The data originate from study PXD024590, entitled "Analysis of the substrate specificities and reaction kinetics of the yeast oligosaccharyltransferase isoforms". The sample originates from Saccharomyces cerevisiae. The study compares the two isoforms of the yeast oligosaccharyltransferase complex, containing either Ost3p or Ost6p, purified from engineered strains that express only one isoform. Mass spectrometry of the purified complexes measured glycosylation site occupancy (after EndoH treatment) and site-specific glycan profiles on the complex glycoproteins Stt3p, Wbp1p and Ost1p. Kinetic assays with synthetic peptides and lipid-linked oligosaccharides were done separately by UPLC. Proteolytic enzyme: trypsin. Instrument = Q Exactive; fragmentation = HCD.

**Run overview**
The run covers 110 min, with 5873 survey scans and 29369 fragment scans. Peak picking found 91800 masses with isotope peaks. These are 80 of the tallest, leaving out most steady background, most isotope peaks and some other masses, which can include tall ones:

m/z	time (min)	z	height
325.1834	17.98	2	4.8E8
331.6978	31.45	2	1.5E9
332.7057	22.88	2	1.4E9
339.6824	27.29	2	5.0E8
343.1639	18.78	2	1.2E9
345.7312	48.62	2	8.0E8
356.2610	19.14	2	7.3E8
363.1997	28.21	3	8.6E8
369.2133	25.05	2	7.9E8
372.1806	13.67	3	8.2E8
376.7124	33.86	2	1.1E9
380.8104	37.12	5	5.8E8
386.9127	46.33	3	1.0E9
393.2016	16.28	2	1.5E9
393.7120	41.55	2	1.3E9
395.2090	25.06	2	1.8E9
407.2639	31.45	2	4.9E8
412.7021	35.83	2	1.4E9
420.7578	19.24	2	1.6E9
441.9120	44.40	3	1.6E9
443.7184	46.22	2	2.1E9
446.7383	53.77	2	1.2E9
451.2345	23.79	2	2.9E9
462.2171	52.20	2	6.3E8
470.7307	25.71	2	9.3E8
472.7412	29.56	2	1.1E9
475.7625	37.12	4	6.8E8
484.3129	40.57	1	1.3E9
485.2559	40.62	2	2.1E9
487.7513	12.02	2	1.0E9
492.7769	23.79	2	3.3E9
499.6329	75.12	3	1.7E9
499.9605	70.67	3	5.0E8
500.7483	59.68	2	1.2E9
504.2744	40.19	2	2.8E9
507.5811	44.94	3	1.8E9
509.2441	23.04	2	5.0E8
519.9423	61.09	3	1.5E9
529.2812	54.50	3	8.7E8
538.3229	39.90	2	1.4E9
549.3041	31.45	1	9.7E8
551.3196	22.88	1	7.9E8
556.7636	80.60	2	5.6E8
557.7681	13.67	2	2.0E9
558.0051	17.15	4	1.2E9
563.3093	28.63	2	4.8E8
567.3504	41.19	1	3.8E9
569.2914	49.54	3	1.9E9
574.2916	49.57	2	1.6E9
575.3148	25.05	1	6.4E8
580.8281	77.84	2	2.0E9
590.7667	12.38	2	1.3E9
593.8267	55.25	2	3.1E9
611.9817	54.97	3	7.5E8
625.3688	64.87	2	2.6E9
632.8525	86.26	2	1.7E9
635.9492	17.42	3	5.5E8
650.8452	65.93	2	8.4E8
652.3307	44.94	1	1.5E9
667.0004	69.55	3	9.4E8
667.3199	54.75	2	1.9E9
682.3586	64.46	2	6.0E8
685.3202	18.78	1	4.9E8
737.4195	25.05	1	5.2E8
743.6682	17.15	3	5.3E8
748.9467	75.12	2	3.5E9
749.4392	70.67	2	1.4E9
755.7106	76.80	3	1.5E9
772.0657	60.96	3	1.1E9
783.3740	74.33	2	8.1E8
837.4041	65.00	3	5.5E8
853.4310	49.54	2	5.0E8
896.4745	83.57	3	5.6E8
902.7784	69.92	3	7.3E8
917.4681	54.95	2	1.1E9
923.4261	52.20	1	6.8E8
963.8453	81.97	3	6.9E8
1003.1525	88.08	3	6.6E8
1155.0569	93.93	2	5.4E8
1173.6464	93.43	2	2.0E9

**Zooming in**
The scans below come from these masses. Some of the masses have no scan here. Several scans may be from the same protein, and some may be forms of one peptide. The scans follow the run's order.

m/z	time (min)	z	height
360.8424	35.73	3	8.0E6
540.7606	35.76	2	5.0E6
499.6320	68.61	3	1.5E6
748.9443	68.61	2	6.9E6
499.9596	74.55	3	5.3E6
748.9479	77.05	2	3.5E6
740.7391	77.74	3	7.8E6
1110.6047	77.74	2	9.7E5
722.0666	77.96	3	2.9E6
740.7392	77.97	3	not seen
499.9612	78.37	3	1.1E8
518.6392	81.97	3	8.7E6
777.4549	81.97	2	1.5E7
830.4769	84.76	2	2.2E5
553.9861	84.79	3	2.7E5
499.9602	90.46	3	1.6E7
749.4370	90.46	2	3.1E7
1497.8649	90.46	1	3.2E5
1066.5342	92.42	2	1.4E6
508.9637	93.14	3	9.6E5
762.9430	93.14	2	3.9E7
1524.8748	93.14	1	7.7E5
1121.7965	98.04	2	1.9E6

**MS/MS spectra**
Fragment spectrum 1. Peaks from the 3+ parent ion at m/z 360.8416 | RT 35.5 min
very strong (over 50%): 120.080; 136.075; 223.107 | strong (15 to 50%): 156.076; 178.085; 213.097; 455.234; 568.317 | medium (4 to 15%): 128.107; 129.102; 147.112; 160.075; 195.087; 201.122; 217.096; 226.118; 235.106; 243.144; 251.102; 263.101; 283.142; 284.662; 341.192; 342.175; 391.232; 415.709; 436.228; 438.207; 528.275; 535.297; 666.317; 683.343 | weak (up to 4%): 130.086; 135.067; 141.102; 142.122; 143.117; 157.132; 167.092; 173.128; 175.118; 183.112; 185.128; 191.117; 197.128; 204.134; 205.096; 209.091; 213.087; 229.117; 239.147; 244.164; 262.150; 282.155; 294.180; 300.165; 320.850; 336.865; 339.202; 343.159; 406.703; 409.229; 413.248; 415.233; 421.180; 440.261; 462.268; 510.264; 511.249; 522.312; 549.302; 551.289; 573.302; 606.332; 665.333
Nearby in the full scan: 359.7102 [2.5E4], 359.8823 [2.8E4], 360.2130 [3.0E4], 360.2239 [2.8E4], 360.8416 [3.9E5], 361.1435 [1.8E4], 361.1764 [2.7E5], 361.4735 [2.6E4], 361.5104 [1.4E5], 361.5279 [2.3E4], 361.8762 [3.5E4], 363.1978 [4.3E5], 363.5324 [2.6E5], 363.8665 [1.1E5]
Annotation: a2 223.107, imm(F) 120.080, imm(Y) 136.075, y2 213.097, y1 156.076, y4 455.234, y5 568.317, y3 341.192, int FD-CO 235.106, y6 683.343, int FD 263.101, int DL-CO 201.122, int NK 243.144, y7++ 415.709, y6++ 342.175, y2-H2O 195.087, y4-NH3 438.207, b2 251.102, y5++ 284.662, y6-NH3 666.317, int DL 229.117, int LNKG 413.248, int NKG 300.165, int DLN 343.159, y6-H2O 665.333, y5-NH3 551.289, y7-H2O++ 406.703
Putative peptide: SYFDLNKGH
Confidence in the match: very high, 99%
Source protein: Dolichyl-diphosphooligosaccharide--protein glycosyltransferase subunit 1 (OST1, P41543)

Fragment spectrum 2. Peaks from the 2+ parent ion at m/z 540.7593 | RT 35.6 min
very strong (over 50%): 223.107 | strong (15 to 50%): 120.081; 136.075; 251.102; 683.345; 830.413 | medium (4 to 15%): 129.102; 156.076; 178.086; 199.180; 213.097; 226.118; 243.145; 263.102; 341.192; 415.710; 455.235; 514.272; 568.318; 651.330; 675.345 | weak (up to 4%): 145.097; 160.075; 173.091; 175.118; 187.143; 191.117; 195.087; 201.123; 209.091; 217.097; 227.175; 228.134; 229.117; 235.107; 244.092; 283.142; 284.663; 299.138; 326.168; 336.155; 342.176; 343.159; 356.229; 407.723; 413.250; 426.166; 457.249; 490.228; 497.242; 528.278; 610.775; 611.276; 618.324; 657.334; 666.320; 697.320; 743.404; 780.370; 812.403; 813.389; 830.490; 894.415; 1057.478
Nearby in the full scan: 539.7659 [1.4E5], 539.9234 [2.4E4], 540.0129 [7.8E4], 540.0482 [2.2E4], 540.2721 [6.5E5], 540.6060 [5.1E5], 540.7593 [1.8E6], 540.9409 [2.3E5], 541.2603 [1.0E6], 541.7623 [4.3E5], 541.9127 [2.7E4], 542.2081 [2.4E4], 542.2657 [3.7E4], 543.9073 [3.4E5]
Same neutral mass as scan 1, in a different charge state and at about the same time. Recurring here: scan 1's y2, y3, y4, y5, y5++, y6, y6++ and y7++.
Annotation: a2 223.107, imm(Y) 136.075, imm(F) 120.081, y7 830.413, b2 251.102, y6 683.345, y5 568.318, y2 213.097, y1 156.076, y7++ 415.710, y4 455.235, y3 341.192, int FD 263.102, int NK 243.145, int FD-CO 235.107, y8++ 497.242, y2-H2O 195.087, y7-NH3 813.389, int FDLN 490.228, y6++ 342.176, int DL-CO 201.123, int LNKG 413.250, y7-H2O 812.403, y6-NH3 666.320, int DLN 343.159, int YFD 426.166, y5++ 284.663, int DL 229.117, int LN 228.134, int LNK 356.229
Putative peptide: SYFDLNKGH
Confidence in the match: very high, 99%
Source protein: Dolichyl-diphosphooligosaccharide--protein glycosyltransferase subunit 1 (OST1, P41543)

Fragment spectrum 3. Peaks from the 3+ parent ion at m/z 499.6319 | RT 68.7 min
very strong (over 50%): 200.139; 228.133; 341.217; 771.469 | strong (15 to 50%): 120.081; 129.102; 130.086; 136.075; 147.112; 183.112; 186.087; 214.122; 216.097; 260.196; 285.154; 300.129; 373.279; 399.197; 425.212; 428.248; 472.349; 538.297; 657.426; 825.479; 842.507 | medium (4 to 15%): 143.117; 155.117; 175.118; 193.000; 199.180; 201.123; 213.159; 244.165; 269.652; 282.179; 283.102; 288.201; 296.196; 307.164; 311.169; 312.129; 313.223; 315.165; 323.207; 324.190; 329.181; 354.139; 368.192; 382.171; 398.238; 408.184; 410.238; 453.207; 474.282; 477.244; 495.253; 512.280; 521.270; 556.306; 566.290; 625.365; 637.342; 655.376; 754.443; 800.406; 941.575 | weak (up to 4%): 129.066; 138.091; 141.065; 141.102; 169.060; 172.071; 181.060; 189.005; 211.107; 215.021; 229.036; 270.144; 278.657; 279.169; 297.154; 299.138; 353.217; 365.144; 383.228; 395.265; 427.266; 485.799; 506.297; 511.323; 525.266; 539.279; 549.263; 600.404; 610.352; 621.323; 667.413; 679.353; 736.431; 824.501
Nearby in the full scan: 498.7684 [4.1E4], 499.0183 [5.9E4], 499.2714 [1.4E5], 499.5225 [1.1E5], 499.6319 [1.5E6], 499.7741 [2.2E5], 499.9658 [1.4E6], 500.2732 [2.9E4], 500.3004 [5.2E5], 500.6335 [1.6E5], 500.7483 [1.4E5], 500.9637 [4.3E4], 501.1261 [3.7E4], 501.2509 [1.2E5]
Annotation: a2 200.139, y7 771.469, b2 228.133, b3 341.217, y8 842.507, y6 657.426, y1 147.112, int IS-H2O 183.112, y2 260.196, int SQ 216.097, y3 373.279, int NGQ 300.129, int NGQV 399.197, b5-H2O 538.297, y1-H2O 129.102, int AN 186.087, b4 428.248, y1-NH3 130.086, int VAN 285.154, y4 472.349, y8-NH3 825.479, b4-H2O 410.238, a3 313.223, int SQV 315.165, b6 655.376, b5 556.306, int IS 201.123, int ISQ-H2O 311.169, int GQVL 398.238, b3-NH3 324.190, y7-NH3 754.443, y9 941.575, b3-H2O 323.207, int ISQ 329.181, int VL 213.159, b2-NH3 211.107, int SQV-H2O 297.154, y5 600.404, b5-NH3 539.279, int NG 172.071
Putative peptide: NLISQVANGQVLIK
Confidence in the match: very high, 99%
Source protein: Dolichyl-diphosphooligosaccharide--protein glycosyltransferase subunit 1 (OST1, P41543)

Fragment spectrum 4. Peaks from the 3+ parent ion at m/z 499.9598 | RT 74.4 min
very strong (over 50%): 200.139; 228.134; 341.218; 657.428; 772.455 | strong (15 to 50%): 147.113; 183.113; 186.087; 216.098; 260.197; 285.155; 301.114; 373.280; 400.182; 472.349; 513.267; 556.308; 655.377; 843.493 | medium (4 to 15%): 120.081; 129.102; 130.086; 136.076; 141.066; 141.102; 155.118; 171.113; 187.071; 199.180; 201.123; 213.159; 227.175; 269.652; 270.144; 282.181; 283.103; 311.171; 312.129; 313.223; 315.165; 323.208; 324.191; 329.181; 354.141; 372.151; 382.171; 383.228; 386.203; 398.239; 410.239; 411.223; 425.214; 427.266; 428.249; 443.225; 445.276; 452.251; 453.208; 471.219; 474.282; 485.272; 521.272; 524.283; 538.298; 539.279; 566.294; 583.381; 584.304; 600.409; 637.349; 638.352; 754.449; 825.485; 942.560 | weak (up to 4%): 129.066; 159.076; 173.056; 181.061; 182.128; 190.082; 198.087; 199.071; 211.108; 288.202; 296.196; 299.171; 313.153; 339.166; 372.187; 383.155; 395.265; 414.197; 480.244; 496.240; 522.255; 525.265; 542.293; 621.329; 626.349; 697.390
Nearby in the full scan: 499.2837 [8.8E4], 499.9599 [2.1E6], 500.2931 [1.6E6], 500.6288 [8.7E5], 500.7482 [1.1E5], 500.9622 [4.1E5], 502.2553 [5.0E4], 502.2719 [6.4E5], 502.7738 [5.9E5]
Compared with scan 3, this peptide measures about 0.98 Da heavier. Shared peaks include that scan's b5, b6, y1, y2, y3, y4, y5 and y6. Moved by the same mass: scan 3's y7 to 772.455, y8 to 843.493, y9 to 942.560.
Annotation: a2 200.139, b3 341.218, y7 772.455, b2 228.134, y6 657.428, y8 843.493, int N[Deamidated]GQ 301.114, int N[Deamidated]GQV 400.182, y3 373.280, y1 147.113, int IS-H2O 183.113, y2 260.197, int SQ 216.098, int GQV 285.155, b5 556.308, y4 472.349, b6 655.377, int GQ 186.087, y1-NH3 130.086, b5-H2O 538.298, b4-H2O 410.239, y9 942.560, b4 428.249, int ISQ 329.181, int SQV 315.165, int ISQ-H2O 311.171, int AN[Deamidated] 187.071, y1-H2O 129.102, int GQVL 398.239, b5-NH3 539.279, int IS 201.123, a3 313.223, b6-NH3 638.352, int VL 213.159, b3-NH3 324.191, b3-H2O 323.208, b4-NH3 411.223, int AN[Deamidated]GQ 372.151, int LI-CO 199.180, int VA 171.113, int SQVA 386.203, y5 600.409, y5-NH3 583.381, int LI 227.175, int N[Deamidated]G 173.056, int QVA 299.171, int QVAN[Deamidated] 414.197, b2-NH3 211.108, int AN[Deamidated]-CO 159.076, int SQ-H2O 198.087
Putative peptide: NLISQVAN[Deamidated]GQVLIK
Confidence in the match: very high, 99%
Source protein: Dolichyl-diphosphooligosaccharide--protein glycosyltransferase subunit 1 (OST1, P41543)

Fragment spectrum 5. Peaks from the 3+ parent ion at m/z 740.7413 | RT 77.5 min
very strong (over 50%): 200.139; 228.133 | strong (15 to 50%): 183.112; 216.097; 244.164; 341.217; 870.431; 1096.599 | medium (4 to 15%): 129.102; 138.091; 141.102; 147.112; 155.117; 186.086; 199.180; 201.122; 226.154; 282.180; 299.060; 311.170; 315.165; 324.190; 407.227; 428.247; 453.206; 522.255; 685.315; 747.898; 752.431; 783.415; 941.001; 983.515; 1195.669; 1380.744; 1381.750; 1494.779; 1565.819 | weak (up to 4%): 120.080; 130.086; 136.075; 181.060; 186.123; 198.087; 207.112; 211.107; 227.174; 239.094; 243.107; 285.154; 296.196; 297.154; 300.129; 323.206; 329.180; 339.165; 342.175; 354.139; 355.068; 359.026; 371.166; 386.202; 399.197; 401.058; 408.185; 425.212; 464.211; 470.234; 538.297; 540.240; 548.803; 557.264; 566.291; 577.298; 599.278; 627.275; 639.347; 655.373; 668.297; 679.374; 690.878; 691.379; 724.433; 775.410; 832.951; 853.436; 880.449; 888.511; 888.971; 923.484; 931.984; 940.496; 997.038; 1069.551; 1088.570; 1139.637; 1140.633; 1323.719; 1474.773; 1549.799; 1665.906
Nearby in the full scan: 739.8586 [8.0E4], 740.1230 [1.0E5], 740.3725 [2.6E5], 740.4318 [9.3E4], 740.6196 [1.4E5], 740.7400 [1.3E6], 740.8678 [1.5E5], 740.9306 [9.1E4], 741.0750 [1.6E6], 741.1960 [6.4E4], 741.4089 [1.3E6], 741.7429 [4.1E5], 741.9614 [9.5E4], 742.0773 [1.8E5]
Against scan 3, this peptide measures about 723.33 Da heavier. The peaks in common include that scan's b2, b3, b4, b6 and y1. Moved by the same mass: that scan's y2 to 983.515 (y7 here), y3 to 1096.599 (y8 here), y4 to 1195.669 (y9 here), y5 to 1323.719 (y10 here), y6 to 1380.744 (y11 here).
Annotation: a2 200.139, b2 228.133, b3 341.217, y2 244.164, int SQ 216.097, y6 870.431, int IS-H2O 183.112, y8 1096.599, y5 685.315, y3 407.227, y7 983.515, int SQV 315.165, y9 1195.669, y11 isotope 1381.750, y11 1380.744, y13 1565.819, y13++ 783.415, y12 1494.779, y16++ isotope 941.001, int ISQ-H2O 311.170, int IS 201.122, b4 428.247, b3-NH3 324.190, y1 147.112, int AN 186.086, y1-H2O 129.102, y4 522.255, y2-H2O 226.154, y12++ 747.898, int LI-CO 199.180, imm(Y) 136.075, int SQVA 386.202, int ISQ 329.180, y11++ isotope 691.379, y10 1323.719, int NGQ 300.129, b3-H2O 323.206, y16++ 940.496, y14++ 832.951, y16-NH3++ 931.984, y1-NH3 130.086, b2-NH3 211.107, b5-H2O 538.297, int K[Carbamidomethyl]YD 464.211, int ANG 243.107, int VAN 285.154, b6 655.373, int NGQV 399.197, y11++ 690.878, b9-NH3 880.449, int SQ-H2O 198.087, int K[Carbamidomethyl]YDY 627.275, y17++ 997.038, int SQV-H2O 297.154, y8++ 548.803, int IK[Carbamidomethyl]YD 577.298, int LI 227.174, int ANGQ 371.166, int VANG 342.175
Putative peptide: NLISQVANGQVLIK[Carbamidomethyl]YDYPK
Confidence in the match: high, 90%
Source protein: Dolichyl-diphosphooligosaccharide--protein glycosyltransferase subunit 1 (OST1, P41543)

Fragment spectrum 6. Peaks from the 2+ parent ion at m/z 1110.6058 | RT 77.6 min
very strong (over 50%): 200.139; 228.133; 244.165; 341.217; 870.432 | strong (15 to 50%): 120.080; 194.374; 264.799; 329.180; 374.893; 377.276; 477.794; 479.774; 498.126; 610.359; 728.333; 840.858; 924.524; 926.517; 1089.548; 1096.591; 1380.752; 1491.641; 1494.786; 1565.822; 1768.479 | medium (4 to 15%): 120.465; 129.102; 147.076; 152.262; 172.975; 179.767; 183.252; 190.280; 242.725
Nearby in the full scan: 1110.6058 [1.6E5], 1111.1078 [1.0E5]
Annotation: b2 228.133, b3 341.217, a2 200.139, y2 244.165, y6 870.432, y13 1565.822, y11 1380.752, y8 1096.591, y12 1494.786, int ISQ 329.180, y1-H2O 129.102
Putative peptide: NLISQVANGQVLIK[Carbamidomethyl]YDYPK
Confidence in the match: very low, 30%
Other candidates: NLISQVANGQVLIKYD[Carbamidomethyl]YPK (very low, 10%)
The peaks do not settle the modification site.
Source protein: Dolichyl-diphosphooligosaccharide--protein glycosyltransferase subunit 1 (OST1, P41543), if the peptide is right

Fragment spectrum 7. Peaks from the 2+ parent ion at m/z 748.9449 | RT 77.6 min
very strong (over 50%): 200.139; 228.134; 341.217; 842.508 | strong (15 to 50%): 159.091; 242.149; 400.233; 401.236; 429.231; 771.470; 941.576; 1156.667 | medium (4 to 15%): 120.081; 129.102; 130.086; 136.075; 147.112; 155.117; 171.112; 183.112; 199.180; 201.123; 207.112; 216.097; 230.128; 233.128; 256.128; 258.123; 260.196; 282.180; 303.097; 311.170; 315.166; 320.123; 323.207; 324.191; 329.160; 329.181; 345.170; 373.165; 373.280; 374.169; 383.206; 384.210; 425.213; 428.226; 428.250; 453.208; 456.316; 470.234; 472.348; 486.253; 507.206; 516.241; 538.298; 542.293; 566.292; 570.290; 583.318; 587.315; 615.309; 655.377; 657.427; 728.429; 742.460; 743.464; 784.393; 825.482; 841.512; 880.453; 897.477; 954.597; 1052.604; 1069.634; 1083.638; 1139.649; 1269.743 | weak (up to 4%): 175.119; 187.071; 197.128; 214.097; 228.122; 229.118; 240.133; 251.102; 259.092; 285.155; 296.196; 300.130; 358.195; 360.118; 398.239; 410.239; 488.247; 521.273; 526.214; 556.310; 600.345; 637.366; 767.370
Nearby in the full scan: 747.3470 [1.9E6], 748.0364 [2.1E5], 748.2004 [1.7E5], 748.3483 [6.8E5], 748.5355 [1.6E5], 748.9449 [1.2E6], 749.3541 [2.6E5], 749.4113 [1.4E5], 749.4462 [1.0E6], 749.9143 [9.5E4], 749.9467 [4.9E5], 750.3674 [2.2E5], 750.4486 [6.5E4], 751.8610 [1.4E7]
The same neutral mass as scan 3, at another charge, but 9 min later. Recurring here: that scan's y1, y2, y3, y4, y6, y7, y8 and y9.
Annotation: a2 200.139, b2 228.134, b3 341.217, y8 842.508, y11 1156.667, y9 941.576, y7 771.470, y1 147.112, y3 373.280, int SQ 216.097, int VA 171.112, y6 657.427, int IS-H2O 183.112, y2 260.196, y4 472.348, y12 1269.743, y1-NH3 130.086, y1-H2O 129.102, b3-NH3 324.191, y10 1069.634, y10-NH3 1052.604, b3-H2O 323.207, int IS 201.123, int SQV 315.166, int ISQ-H2O 311.170, y11-NH3 1139.649, int ISQ 329.181, b6 655.377, y8-NH3 825.482, b9-NH3 880.453, b4 428.250, b5-H2O 538.298, b9 897.477, int VAN 285.155, b4-H2O 410.239, b6-H2O 637.366, b5 556.310, int NGQ 300.130, int GQVL 398.239
Putative peptide: NLISQVANGQVLIK
Confidence in the match: very high, 99%
Source protein: Dolichyl-diphosphooligosaccharide--protein glycosyltransferase subunit 1 (OST1, P41543)

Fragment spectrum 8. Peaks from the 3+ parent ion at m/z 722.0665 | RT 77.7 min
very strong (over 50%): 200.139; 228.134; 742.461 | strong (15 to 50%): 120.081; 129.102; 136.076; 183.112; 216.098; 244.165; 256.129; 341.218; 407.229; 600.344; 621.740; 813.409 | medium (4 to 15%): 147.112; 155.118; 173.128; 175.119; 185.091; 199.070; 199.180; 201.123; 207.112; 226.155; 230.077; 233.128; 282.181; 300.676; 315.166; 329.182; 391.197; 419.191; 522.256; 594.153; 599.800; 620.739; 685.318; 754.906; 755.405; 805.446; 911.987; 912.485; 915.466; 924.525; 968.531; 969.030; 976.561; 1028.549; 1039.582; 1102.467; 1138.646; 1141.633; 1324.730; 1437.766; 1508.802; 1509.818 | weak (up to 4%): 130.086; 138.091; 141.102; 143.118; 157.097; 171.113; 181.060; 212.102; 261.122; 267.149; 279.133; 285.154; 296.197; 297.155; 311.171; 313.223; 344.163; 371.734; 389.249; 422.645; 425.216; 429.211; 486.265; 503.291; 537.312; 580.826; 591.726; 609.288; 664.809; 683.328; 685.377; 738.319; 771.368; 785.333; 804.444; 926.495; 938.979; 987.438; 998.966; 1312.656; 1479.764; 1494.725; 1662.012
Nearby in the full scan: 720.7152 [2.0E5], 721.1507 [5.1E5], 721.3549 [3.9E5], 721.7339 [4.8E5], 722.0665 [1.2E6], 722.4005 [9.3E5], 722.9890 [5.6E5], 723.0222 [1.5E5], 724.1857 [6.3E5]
Annotation: a2 200.139, b2 228.134, b3 341.218, y2 244.165, imm(Y) 136.076, y6 813.409, y1-H2O 129.102, y3 407.229, y16++ isotope 912.485, int SQV 315.166, y8 1039.582, y1 147.112, y5 685.318, y13 isotope 1509.818, y16++ 911.987, y13++ isotope 755.405, y17++ isotope 969.030, y13++ 754.906, y13 1508.802, y9 1138.646, y4 522.256, y2-H2O 226.155, y17++ 968.531, y12 1437.766, int ISQ 329.182, y7 926.495, y14++ 804.444, y1-NH3 130.086, a3 313.223, int SQV-H2O 297.155, int ISQ-H2O 311.171, int VAN 285.154
Putative peptide: NLISQVANGQVLIKYDYPK at M+1
Confidence in the match: very high, 99%
Source protein: Dolichyl-diphosphooligosaccharide--protein glycosyltransferase subunit 1 (OST1, P41543)

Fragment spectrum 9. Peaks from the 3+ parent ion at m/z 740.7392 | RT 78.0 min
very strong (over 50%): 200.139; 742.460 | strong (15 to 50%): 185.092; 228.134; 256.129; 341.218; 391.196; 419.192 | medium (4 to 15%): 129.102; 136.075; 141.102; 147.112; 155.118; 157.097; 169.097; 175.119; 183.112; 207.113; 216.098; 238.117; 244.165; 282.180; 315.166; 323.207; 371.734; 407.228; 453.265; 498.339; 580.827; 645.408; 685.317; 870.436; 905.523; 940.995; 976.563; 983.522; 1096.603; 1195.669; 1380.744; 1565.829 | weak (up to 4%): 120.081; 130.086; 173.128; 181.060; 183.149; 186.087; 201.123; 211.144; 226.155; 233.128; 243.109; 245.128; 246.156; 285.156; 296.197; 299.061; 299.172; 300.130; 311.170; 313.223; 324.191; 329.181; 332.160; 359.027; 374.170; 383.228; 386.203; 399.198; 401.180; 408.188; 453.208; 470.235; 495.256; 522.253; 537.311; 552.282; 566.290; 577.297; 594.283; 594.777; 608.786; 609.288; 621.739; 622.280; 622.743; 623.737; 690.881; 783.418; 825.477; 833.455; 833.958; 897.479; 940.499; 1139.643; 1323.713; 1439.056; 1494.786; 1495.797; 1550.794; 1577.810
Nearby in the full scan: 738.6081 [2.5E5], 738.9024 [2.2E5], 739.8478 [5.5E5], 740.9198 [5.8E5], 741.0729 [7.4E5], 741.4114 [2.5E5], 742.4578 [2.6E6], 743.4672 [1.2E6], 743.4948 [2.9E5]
Same precursor as scan 5. Recurring here: that scan's y8, y9, y11, y11++, y12, y13, y13++ and y16++.
Annotation: a2 200.139, b2 228.134, b3 341.218, y2 244.165, y6 870.436, y8 1096.603, y7 983.522, y5 685.317, y3 407.228, imm(Y) 136.075, int SQV 315.166, y9 1195.669, y11 1380.744, y1-H2O 129.102, y1 147.112, y13 1565.829, b3-H2O 323.207, y12 isotope 1495.797, y12 1494.786, int ISQ-H2O 311.170, y4 522.253, y11++ 690.881, y16++ 940.499, a3 313.223, int ISQ 329.181, int NGQ 300.130, b3-NH3 324.191, y13++ 783.418, b9 897.479, int QVA 299.172, y2-H2O 226.155, int NGQV 399.198, int VAN 285.156, int SQVA 386.203, int ANG 243.109, int IK[Carbamidomethyl]YD 577.297, y1-NH3 130.086
Putative peptide: NLISQVANGQVLIK[Carbamidomethyl]YDYPK
Confidence in the match: high, 90%
Source protein: Dolichyl-diphosphooligosaccharide--protein glycosyltransferase subunit 1 (OST1, P41543)

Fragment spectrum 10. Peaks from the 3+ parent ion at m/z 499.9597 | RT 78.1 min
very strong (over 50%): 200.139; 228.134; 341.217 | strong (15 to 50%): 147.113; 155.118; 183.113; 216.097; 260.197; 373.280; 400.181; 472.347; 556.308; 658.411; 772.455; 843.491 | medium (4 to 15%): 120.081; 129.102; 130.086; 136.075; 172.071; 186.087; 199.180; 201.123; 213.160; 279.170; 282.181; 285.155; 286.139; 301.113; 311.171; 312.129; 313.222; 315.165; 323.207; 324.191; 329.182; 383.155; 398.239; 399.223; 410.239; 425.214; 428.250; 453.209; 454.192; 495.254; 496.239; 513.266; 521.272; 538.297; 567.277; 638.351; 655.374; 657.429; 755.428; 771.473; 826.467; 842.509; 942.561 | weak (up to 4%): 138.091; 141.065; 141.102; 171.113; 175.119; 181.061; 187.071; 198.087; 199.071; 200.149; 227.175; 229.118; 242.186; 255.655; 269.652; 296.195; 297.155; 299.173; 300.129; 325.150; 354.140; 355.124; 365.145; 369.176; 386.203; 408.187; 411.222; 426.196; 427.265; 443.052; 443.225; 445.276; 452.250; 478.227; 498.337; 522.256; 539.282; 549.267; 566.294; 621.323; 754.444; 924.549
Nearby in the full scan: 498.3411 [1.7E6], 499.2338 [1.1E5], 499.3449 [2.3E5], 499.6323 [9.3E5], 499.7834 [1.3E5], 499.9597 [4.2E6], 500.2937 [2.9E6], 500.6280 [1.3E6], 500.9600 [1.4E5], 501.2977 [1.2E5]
The same precursor as scan 4, but 4 min later. Recurring here: scan 4's y1, y2, y3, y4, y6, y7, y8 and y9.
Annotation: a2 200.139, b3 341.217, b2 228.134, y7 772.455, y8 843.491, y3 373.280, y1 147.113, int IS-H2O 183.113, int SQ 216.097, y2 260.197, int N[Deamidated]GQV 400.181, b5 556.308, y4 472.347, int VAN[Deamidated] 286.139, int N[Deamidated]GQ 301.113, b5-H2O 538.297, y1-NH3 130.086, b4 428.250, b6 655.374, y9 942.561, int SQV 315.165, b4-H2O 410.239, y1-H2O 129.102, y7-NH3 755.428, b6-NH3 638.351, b3-NH3 324.191, y8-NH3 826.467, int ISQ 329.182, y6 657.429, int VL 213.160, int LI-CO 199.180, int IS 201.123, b3-H2O 323.207, int ISQ-H2O 311.171, int GQ 186.087, int GQV 285.155, a3 313.222, int GQVL 398.239, int SQVA 386.203, int SQ-H2O 198.087, y2-H2O 242.186, b5-NH3 539.282, int LI 227.175, int AN[Deamidated] 187.071, int VA 171.113, int SQV-H2O 297.155, int QVA 299.173, b4-NH3 411.222
Putative peptide: NLISQVAN[Deamidated]GQVLIK
Confidence in the match: moderate, 70%
Other candidates: NLISQVANGQ[Deamidated]VLIK (very low, 25%)
The peaks do not settle the modification site.
Source protein: Dolichyl-diphosphooligosaccharide--protein glycosyltransferase subunit 1 (OST1, P41543)

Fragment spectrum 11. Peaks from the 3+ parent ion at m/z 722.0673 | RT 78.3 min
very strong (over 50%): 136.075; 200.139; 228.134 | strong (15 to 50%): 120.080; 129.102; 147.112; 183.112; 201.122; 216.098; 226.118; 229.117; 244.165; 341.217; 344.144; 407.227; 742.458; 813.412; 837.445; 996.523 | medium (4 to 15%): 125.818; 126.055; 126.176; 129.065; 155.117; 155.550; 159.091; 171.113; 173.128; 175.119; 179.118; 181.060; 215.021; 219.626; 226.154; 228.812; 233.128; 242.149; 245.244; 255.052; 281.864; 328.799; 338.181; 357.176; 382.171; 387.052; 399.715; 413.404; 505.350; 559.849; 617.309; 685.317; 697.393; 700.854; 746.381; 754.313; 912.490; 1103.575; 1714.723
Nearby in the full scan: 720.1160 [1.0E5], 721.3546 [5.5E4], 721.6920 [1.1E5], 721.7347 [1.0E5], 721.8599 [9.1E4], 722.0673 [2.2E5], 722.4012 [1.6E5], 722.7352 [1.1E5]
Annotation: a2 200.139, imm(Y) 136.075, b2 228.134, y1-H2O 129.102, y2 244.165, b3 341.217, y3 407.227, y6 813.412, y1 147.112, y5 685.317, y2-H2O 226.154
Putative peptide: NLISQVANGQVLIKYDYPK at M+1
Confidence in the match: moderate, 75%
Other candidates: NLISQVAN[Deamidated]GQVLIKYDYPK (very low, 10%)
The 1 Da shift has two readings: isotope or deamidation.
Source protein: Dolichyl-diphosphooligosaccharide--protein glycosyltransferase subunit 1 (OST1, P41543)

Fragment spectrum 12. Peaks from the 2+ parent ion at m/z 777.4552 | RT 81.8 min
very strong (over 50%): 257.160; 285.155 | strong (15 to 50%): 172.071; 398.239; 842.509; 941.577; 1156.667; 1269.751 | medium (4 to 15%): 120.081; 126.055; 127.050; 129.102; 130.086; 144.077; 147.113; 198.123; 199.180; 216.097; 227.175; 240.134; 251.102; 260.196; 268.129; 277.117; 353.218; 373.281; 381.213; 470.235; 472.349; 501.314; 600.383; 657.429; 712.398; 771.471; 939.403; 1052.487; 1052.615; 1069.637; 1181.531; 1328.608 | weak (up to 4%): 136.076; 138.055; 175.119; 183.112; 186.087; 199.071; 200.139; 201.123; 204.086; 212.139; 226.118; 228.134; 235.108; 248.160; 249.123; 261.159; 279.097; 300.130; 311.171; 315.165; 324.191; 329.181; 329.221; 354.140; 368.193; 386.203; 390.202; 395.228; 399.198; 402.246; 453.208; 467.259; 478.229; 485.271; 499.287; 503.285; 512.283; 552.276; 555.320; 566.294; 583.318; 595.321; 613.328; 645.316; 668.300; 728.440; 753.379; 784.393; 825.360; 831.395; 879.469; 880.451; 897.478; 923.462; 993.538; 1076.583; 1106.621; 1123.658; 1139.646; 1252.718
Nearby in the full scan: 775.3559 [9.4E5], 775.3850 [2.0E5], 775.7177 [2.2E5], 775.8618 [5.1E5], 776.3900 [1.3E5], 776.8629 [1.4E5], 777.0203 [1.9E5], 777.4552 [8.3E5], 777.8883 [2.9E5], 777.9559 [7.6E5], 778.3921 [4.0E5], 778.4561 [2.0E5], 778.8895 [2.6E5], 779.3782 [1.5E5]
Against scan 7, the neutral mass is about 57.02 Da heavier. Shared peaks include that scan's y4, y6, y7, y8, y9, y10, y11 and y12. Shifted by that mass: scan 7's b2 to 285.155, b3 to 398.239, b4 to 485.271, b5 to 613.328, b6 to 712.398.
Annotation: b2 285.155, a2 257.160, y11 1156.667, y8 842.509, b3 398.239, y12 1269.751, y9 941.577, b1 172.071, a1 144.077, int LI-CO 199.180, y7 771.471, b2-NH3 268.129, y3 373.281, y1 147.113, int LI 227.175, y2 260.196, y6 657.429, y4 472.349, y10 1069.637, b3-NH3 381.213, y10-NH3 1052.615, y1-NH3 130.086, y1-H2O 129.102, b6 712.398, int SQ 216.097, b4 485.271, int NGQ 300.130, y11-NH3 1139.646, int QV 228.134, y12-NH3 1252.718, b5 613.328, int ISQ 329.181, b5-H2O 595.321, b8-NH3 880.451, int IS 201.123, int SQV 315.165, int NGQV 399.198, int IS-H2O 183.112, int SQVA 386.203, b8 897.478, b4-H2O 467.259, int AN 186.087, int ISQ-H2O 311.171, int QV-CO 200.139, b8-H2O 879.469
Putative peptide: [Carbamidomethyl]-NLISQVANGQVLIK
Confidence in the match: moderate, 80%
Source protein: Dolichyl-diphosphooligosaccharide--protein glycosyltransferase subunit 1 (OST1, P41543), if the peptide is right

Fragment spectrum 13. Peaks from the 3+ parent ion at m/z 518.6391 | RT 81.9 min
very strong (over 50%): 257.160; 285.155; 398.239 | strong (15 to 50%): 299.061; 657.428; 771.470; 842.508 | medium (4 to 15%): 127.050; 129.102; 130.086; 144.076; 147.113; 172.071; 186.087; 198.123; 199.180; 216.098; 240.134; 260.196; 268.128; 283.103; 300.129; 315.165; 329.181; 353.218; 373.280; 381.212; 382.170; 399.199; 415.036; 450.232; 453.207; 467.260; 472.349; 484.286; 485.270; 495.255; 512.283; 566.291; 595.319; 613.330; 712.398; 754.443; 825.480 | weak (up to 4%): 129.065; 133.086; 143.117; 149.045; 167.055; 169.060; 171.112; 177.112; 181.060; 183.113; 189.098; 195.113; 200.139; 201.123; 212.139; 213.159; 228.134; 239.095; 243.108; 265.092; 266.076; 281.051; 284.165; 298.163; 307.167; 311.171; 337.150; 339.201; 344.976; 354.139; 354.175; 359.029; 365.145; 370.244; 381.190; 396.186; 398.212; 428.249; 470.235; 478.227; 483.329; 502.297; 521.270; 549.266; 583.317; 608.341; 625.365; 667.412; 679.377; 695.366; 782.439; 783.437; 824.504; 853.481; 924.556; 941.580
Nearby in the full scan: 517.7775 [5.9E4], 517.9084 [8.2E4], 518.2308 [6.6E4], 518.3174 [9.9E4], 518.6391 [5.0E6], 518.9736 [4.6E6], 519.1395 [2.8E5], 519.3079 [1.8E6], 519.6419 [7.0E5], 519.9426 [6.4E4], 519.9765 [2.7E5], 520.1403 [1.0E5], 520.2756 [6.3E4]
Compared with scan 7, this peptide measures about 57.02 Da heavier. Shared peaks include that scan's y1, y2, y3, y4, y6, y7, y8 and y9. Moved by the same mass: scan 7's b2 to 285.155, b3 to 398.239, b4 to 485.270, b5 to 613.330, b6 to 712.398.
Annotation: b2 285.155, a2 257.160, b3 398.239, y7 771.470, y8 842.508, y6 657.428, b1 172.071, y1 147.113, y3 373.280, int NGQ 300.129, b4-H2O 467.260, int NGQV 399.199, y2 260.196, b5-H2O 595.319, a1 144.076, y4 472.349, b3-NH3 381.212, b6 712.398, y8-NH3 825.480, y7-NH3 754.443, b2-NH3 268.128, int AN 186.087, b4 485.270, int SQ 216.098, b5 613.330, y1-NH3 130.086, y1-H2O 129.102, int ISQ 329.181, int SQV 315.165, int ISQ-H2O 311.171, int VL 213.159, int QV 228.134, y9 941.580, a3 370.244, int IS-H2O 183.113, int ANG 243.108, y9-NH3 924.556, int ISQV 428.249, int QV-CO 200.139, b7 783.437, int VA-CO 143.117, int IS 201.123, b6-NH3 695.366, int VA 171.112
Putative peptide: [Carbamidomethyl]-NLISQVANGQVLIK
Confidence in the match: high, 90%
Source protein: Dolichyl-diphosphooligosaccharide--protein glycosyltransferase subunit 1 (OST1, P41543)

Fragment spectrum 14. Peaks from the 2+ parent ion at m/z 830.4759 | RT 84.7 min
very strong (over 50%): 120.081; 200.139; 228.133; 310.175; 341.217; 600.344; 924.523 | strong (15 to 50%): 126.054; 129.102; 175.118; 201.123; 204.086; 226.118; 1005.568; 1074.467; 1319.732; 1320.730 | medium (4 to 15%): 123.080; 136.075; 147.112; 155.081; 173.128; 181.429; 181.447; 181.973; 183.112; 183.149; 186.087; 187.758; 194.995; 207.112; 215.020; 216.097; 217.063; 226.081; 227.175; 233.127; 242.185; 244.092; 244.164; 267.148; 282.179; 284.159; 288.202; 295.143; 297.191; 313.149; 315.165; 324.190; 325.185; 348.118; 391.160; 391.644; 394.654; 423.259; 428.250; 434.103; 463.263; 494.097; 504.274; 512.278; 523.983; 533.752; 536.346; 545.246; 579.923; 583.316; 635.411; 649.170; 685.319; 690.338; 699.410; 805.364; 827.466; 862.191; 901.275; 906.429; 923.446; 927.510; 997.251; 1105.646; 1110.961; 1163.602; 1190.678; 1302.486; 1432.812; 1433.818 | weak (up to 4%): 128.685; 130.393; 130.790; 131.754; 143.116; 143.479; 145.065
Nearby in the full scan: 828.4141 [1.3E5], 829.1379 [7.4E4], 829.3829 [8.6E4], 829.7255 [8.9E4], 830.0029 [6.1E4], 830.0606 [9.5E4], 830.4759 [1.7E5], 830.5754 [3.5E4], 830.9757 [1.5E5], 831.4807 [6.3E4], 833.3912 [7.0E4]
Compared with scan 7, this peptide measures about 163.06 Da heavier. The peaks in common include scan 7's b2, b3 and b4. Moved by the same mass: scan 7's y1 to 310.175 (y2 here), y2 to 423.259 (y3 here), y3 to 536.346 (y4 here), y4 to 635.411 (y5 here), y8 to 1005.568 (y9 here).
Annotation: a2 200.139, b2 228.133, y2 310.175, b3 341.217, y12 isotope 1320.730, y12 1319.732, y9 1005.568, imm(Y) 136.075, y3 423.259, y13 isotope 1433.818, y5 635.411, y13 1432.812, y4 536.346, b4 428.250, int SQV 315.165, b3-NH3 324.190
Putative peptide: NLISQVANGQVLIKY
Confidence in the match: very high, 99%
Source protein: Dolichyl-diphosphooligosaccharide--protein glycosyltransferase subunit 1 (OST1, P41543)

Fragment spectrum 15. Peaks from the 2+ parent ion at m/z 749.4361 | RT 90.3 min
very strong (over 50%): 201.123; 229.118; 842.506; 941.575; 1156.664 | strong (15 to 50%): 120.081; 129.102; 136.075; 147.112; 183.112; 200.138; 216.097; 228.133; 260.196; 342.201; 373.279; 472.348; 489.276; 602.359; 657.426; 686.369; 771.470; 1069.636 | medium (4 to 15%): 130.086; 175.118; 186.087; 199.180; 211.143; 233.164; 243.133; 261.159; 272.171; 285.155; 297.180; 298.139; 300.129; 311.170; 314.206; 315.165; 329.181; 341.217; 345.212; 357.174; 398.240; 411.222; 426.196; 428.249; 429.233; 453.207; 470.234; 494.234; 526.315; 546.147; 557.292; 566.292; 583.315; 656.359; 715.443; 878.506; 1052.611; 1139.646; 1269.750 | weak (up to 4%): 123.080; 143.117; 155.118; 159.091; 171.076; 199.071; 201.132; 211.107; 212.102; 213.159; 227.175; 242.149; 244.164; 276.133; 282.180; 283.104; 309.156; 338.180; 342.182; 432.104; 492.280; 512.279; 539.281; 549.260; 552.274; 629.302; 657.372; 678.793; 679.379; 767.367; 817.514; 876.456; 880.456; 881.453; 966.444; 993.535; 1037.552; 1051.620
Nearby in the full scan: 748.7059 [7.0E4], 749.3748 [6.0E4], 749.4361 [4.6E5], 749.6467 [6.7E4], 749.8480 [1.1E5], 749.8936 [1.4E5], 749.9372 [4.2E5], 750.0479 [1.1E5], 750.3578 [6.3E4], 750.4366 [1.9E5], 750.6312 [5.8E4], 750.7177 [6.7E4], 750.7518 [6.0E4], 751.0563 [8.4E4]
Same neutral mass as scan 4, at another charge, but 16 min later. A modification may sit on another residue here, which would move the fragments between the two sites. Recurring here: that scan's y1, y2, y3, y4 and y6.
Annotation: y8 842.506, a2 201.123, b2 229.118, y11 1156.664, y9 941.575, y7 771.470, y6 657.426, int SQ 216.097, y3 373.279, y1 147.112, int QV 228.133, y4 472.348, b3 342.201, y1-H2O 129.102, y2 260.196, y10 1069.636, int QV-CO 200.138, y1-NH3 130.086, y11-NH3 1139.646, y10-NH3 1052.611, int QVL 341.217, int SQV 315.165, a3 314.206, int LI-CO 199.180, b6 656.359, int ISQV 428.249, b5 557.292, int VAN 285.155, b4-H2O 411.222, int ISQ-H2O 311.170, int AN 186.087, int ISQ 329.181, y12 1269.750, int NGQ 300.129, int GQVL 398.240, b4 429.233, int LI 227.175, b2-H2O 211.107, b5-H2O 539.281, b9-H2O isotope 881.453, int VL 213.159, b9-H2O 880.456
Putative peptide: N[Deamidated]LISQVANGQVLIK
Confidence in the match: very high, 98%
Source protein: Dolichyl-diphosphooligosaccharide--protein glycosyltransferase subunit 1 (OST1, P41543)

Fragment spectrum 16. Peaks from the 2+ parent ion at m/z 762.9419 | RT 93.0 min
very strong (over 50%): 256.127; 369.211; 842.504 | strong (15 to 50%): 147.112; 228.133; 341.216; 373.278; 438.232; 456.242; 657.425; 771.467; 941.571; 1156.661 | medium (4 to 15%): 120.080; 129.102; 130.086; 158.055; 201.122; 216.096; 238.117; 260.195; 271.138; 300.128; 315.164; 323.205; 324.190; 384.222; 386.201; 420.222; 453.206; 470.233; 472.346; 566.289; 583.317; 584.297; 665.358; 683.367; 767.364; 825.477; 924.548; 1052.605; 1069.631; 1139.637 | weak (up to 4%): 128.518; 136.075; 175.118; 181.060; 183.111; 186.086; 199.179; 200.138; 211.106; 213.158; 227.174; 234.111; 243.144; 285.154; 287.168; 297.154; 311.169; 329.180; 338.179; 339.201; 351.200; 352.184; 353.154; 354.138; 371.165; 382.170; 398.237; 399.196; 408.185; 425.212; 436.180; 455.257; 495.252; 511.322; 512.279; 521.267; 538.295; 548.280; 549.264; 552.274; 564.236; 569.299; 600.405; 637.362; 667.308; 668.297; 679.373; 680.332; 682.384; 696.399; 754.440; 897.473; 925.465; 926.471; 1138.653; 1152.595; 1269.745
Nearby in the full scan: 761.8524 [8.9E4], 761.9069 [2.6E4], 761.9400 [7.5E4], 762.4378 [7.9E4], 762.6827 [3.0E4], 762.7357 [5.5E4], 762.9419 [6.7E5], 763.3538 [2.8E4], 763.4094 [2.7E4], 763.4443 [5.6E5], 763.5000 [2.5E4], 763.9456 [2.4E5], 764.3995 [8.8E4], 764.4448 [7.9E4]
Relative to scan 7, this peptide measures about 27.99 Da heavier. The peaks in common include that scan's y4, y6, y7, y8, y9, y10, y11 and y12. Moved by the same mass: that scan's b2 to 256.127, b3 to 369.211, b4 to 456.242, b5 to 584.297, b6 to 683.367.
Annotation: b2 256.127, b3 369.211, y8 842.504, y11 1156.661, a2 228.133, y9 941.571, a3 341.216, y1 147.112, y7 771.467, y3 373.278, b4 456.242, b4-H2O 438.232, y6 657.425, int SQ 216.096, b5-H2O 566.289, b6 683.367, y2 260.195, y4 472.346, y1-NH3 130.086, y11-NH3 1139.637, y10 1069.631, y8-NH3 825.477, y1-H2O 129.102, int SQV 315.164, int IS 201.122, b5 584.297, y10-NH3 1052.605, b6-H2O 665.358, b2-H2O 238.117, y9-NH3 924.548, int NGQ 300.128, int SQVA 386.201, int VAN 285.154, int LI-CO 199.179, int NGQV 399.196, int ISQ 329.180, y7-NH3 754.440, int GQVL 398.237, b3-H2O 351.200, a9 897.473, b11 1152.595, int ANGQ 371.165, int AN 186.086, int ISQ-H2O 311.169, int VL 213.158, int LI 227.174, y11-H2O 1138.653, int IS-H2O 183.111, b9 isotope 926.471, b9 925.465, y5 600.405, b3-NH3 352.184, y12 1269.745, int SQV-H2O 297.154
Putative peptide: [Formyl]-NLISQVANGQVLIK
Confidence in the match: high, 85%
Source protein: Dolichyl-diphosphooligosaccharide--protein glycosyltransferase subunit 1 (OST1, P41543)

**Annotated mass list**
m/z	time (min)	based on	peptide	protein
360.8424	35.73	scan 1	SYFDLNKGH	OST1
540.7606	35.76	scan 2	SYFDLNKGH	OST1
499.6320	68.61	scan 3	NLISQVANGQVLIK	OST1
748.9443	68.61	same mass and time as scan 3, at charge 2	NLISQVANGQVLIK	OST1
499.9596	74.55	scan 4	NLISQVAN[Deamidated]GQVLIK	OST1
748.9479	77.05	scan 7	NLISQVANGQVLIK	OST1
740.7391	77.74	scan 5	NLISQVANGQVLIK[Carbamidomethyl]YDYPK	OST1
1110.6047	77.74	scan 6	NLISQVANGQVLIK[Carbamidomethyl]YDYPK (only a guess)	OST1, if the peptide is right
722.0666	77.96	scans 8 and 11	NLISQVANGQVLIKYDYPK at M+1	OST1
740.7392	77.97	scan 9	NLISQVANGQVLIK[Carbamidomethyl]YDYPK	OST1
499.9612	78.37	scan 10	NLISQVAN[Deamidated]GQVLIK (site uncertain)	OST1
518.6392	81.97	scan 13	[Carbamidomethyl]-NLISQVANGQVLIK	OST1
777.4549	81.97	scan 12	[Carbamidomethyl]-NLISQVANGQVLIK (uncertain)	OST1, if the peptide is right
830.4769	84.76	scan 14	NLISQVANGQVLIKY	OST1
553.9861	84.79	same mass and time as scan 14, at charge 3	NLISQVANGQVLIKY	OST1
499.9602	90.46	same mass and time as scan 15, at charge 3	N[Deamidated]LISQVANGQVLIK	OST1
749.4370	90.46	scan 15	N[Deamidated]LISQVANGQVLIK	OST1
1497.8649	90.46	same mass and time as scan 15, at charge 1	N[Deamidated]LISQVANGQVLIK	OST1
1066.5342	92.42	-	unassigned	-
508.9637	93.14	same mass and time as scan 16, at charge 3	[Formyl]-NLISQVANGQVLIK	OST1
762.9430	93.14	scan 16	[Formyl]-NLISQVANGQVLIK	OST1
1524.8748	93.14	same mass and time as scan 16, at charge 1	[Formyl]-NLISQVANGQVLIK	OST1
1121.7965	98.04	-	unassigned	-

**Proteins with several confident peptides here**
- Scans 1, 2, 3, 4, 5, 7, 8, 9, 10, 11, 13, 14, 15 and 16: 4 peptides of Dolichyl-diphosphooligosaccharide--protein glycosyltransferase subunit 1 (OST1, P41543). These scans cover residues 408-416 and 425-443 of its 476 residues. Scans 6 and 12 may belong here too.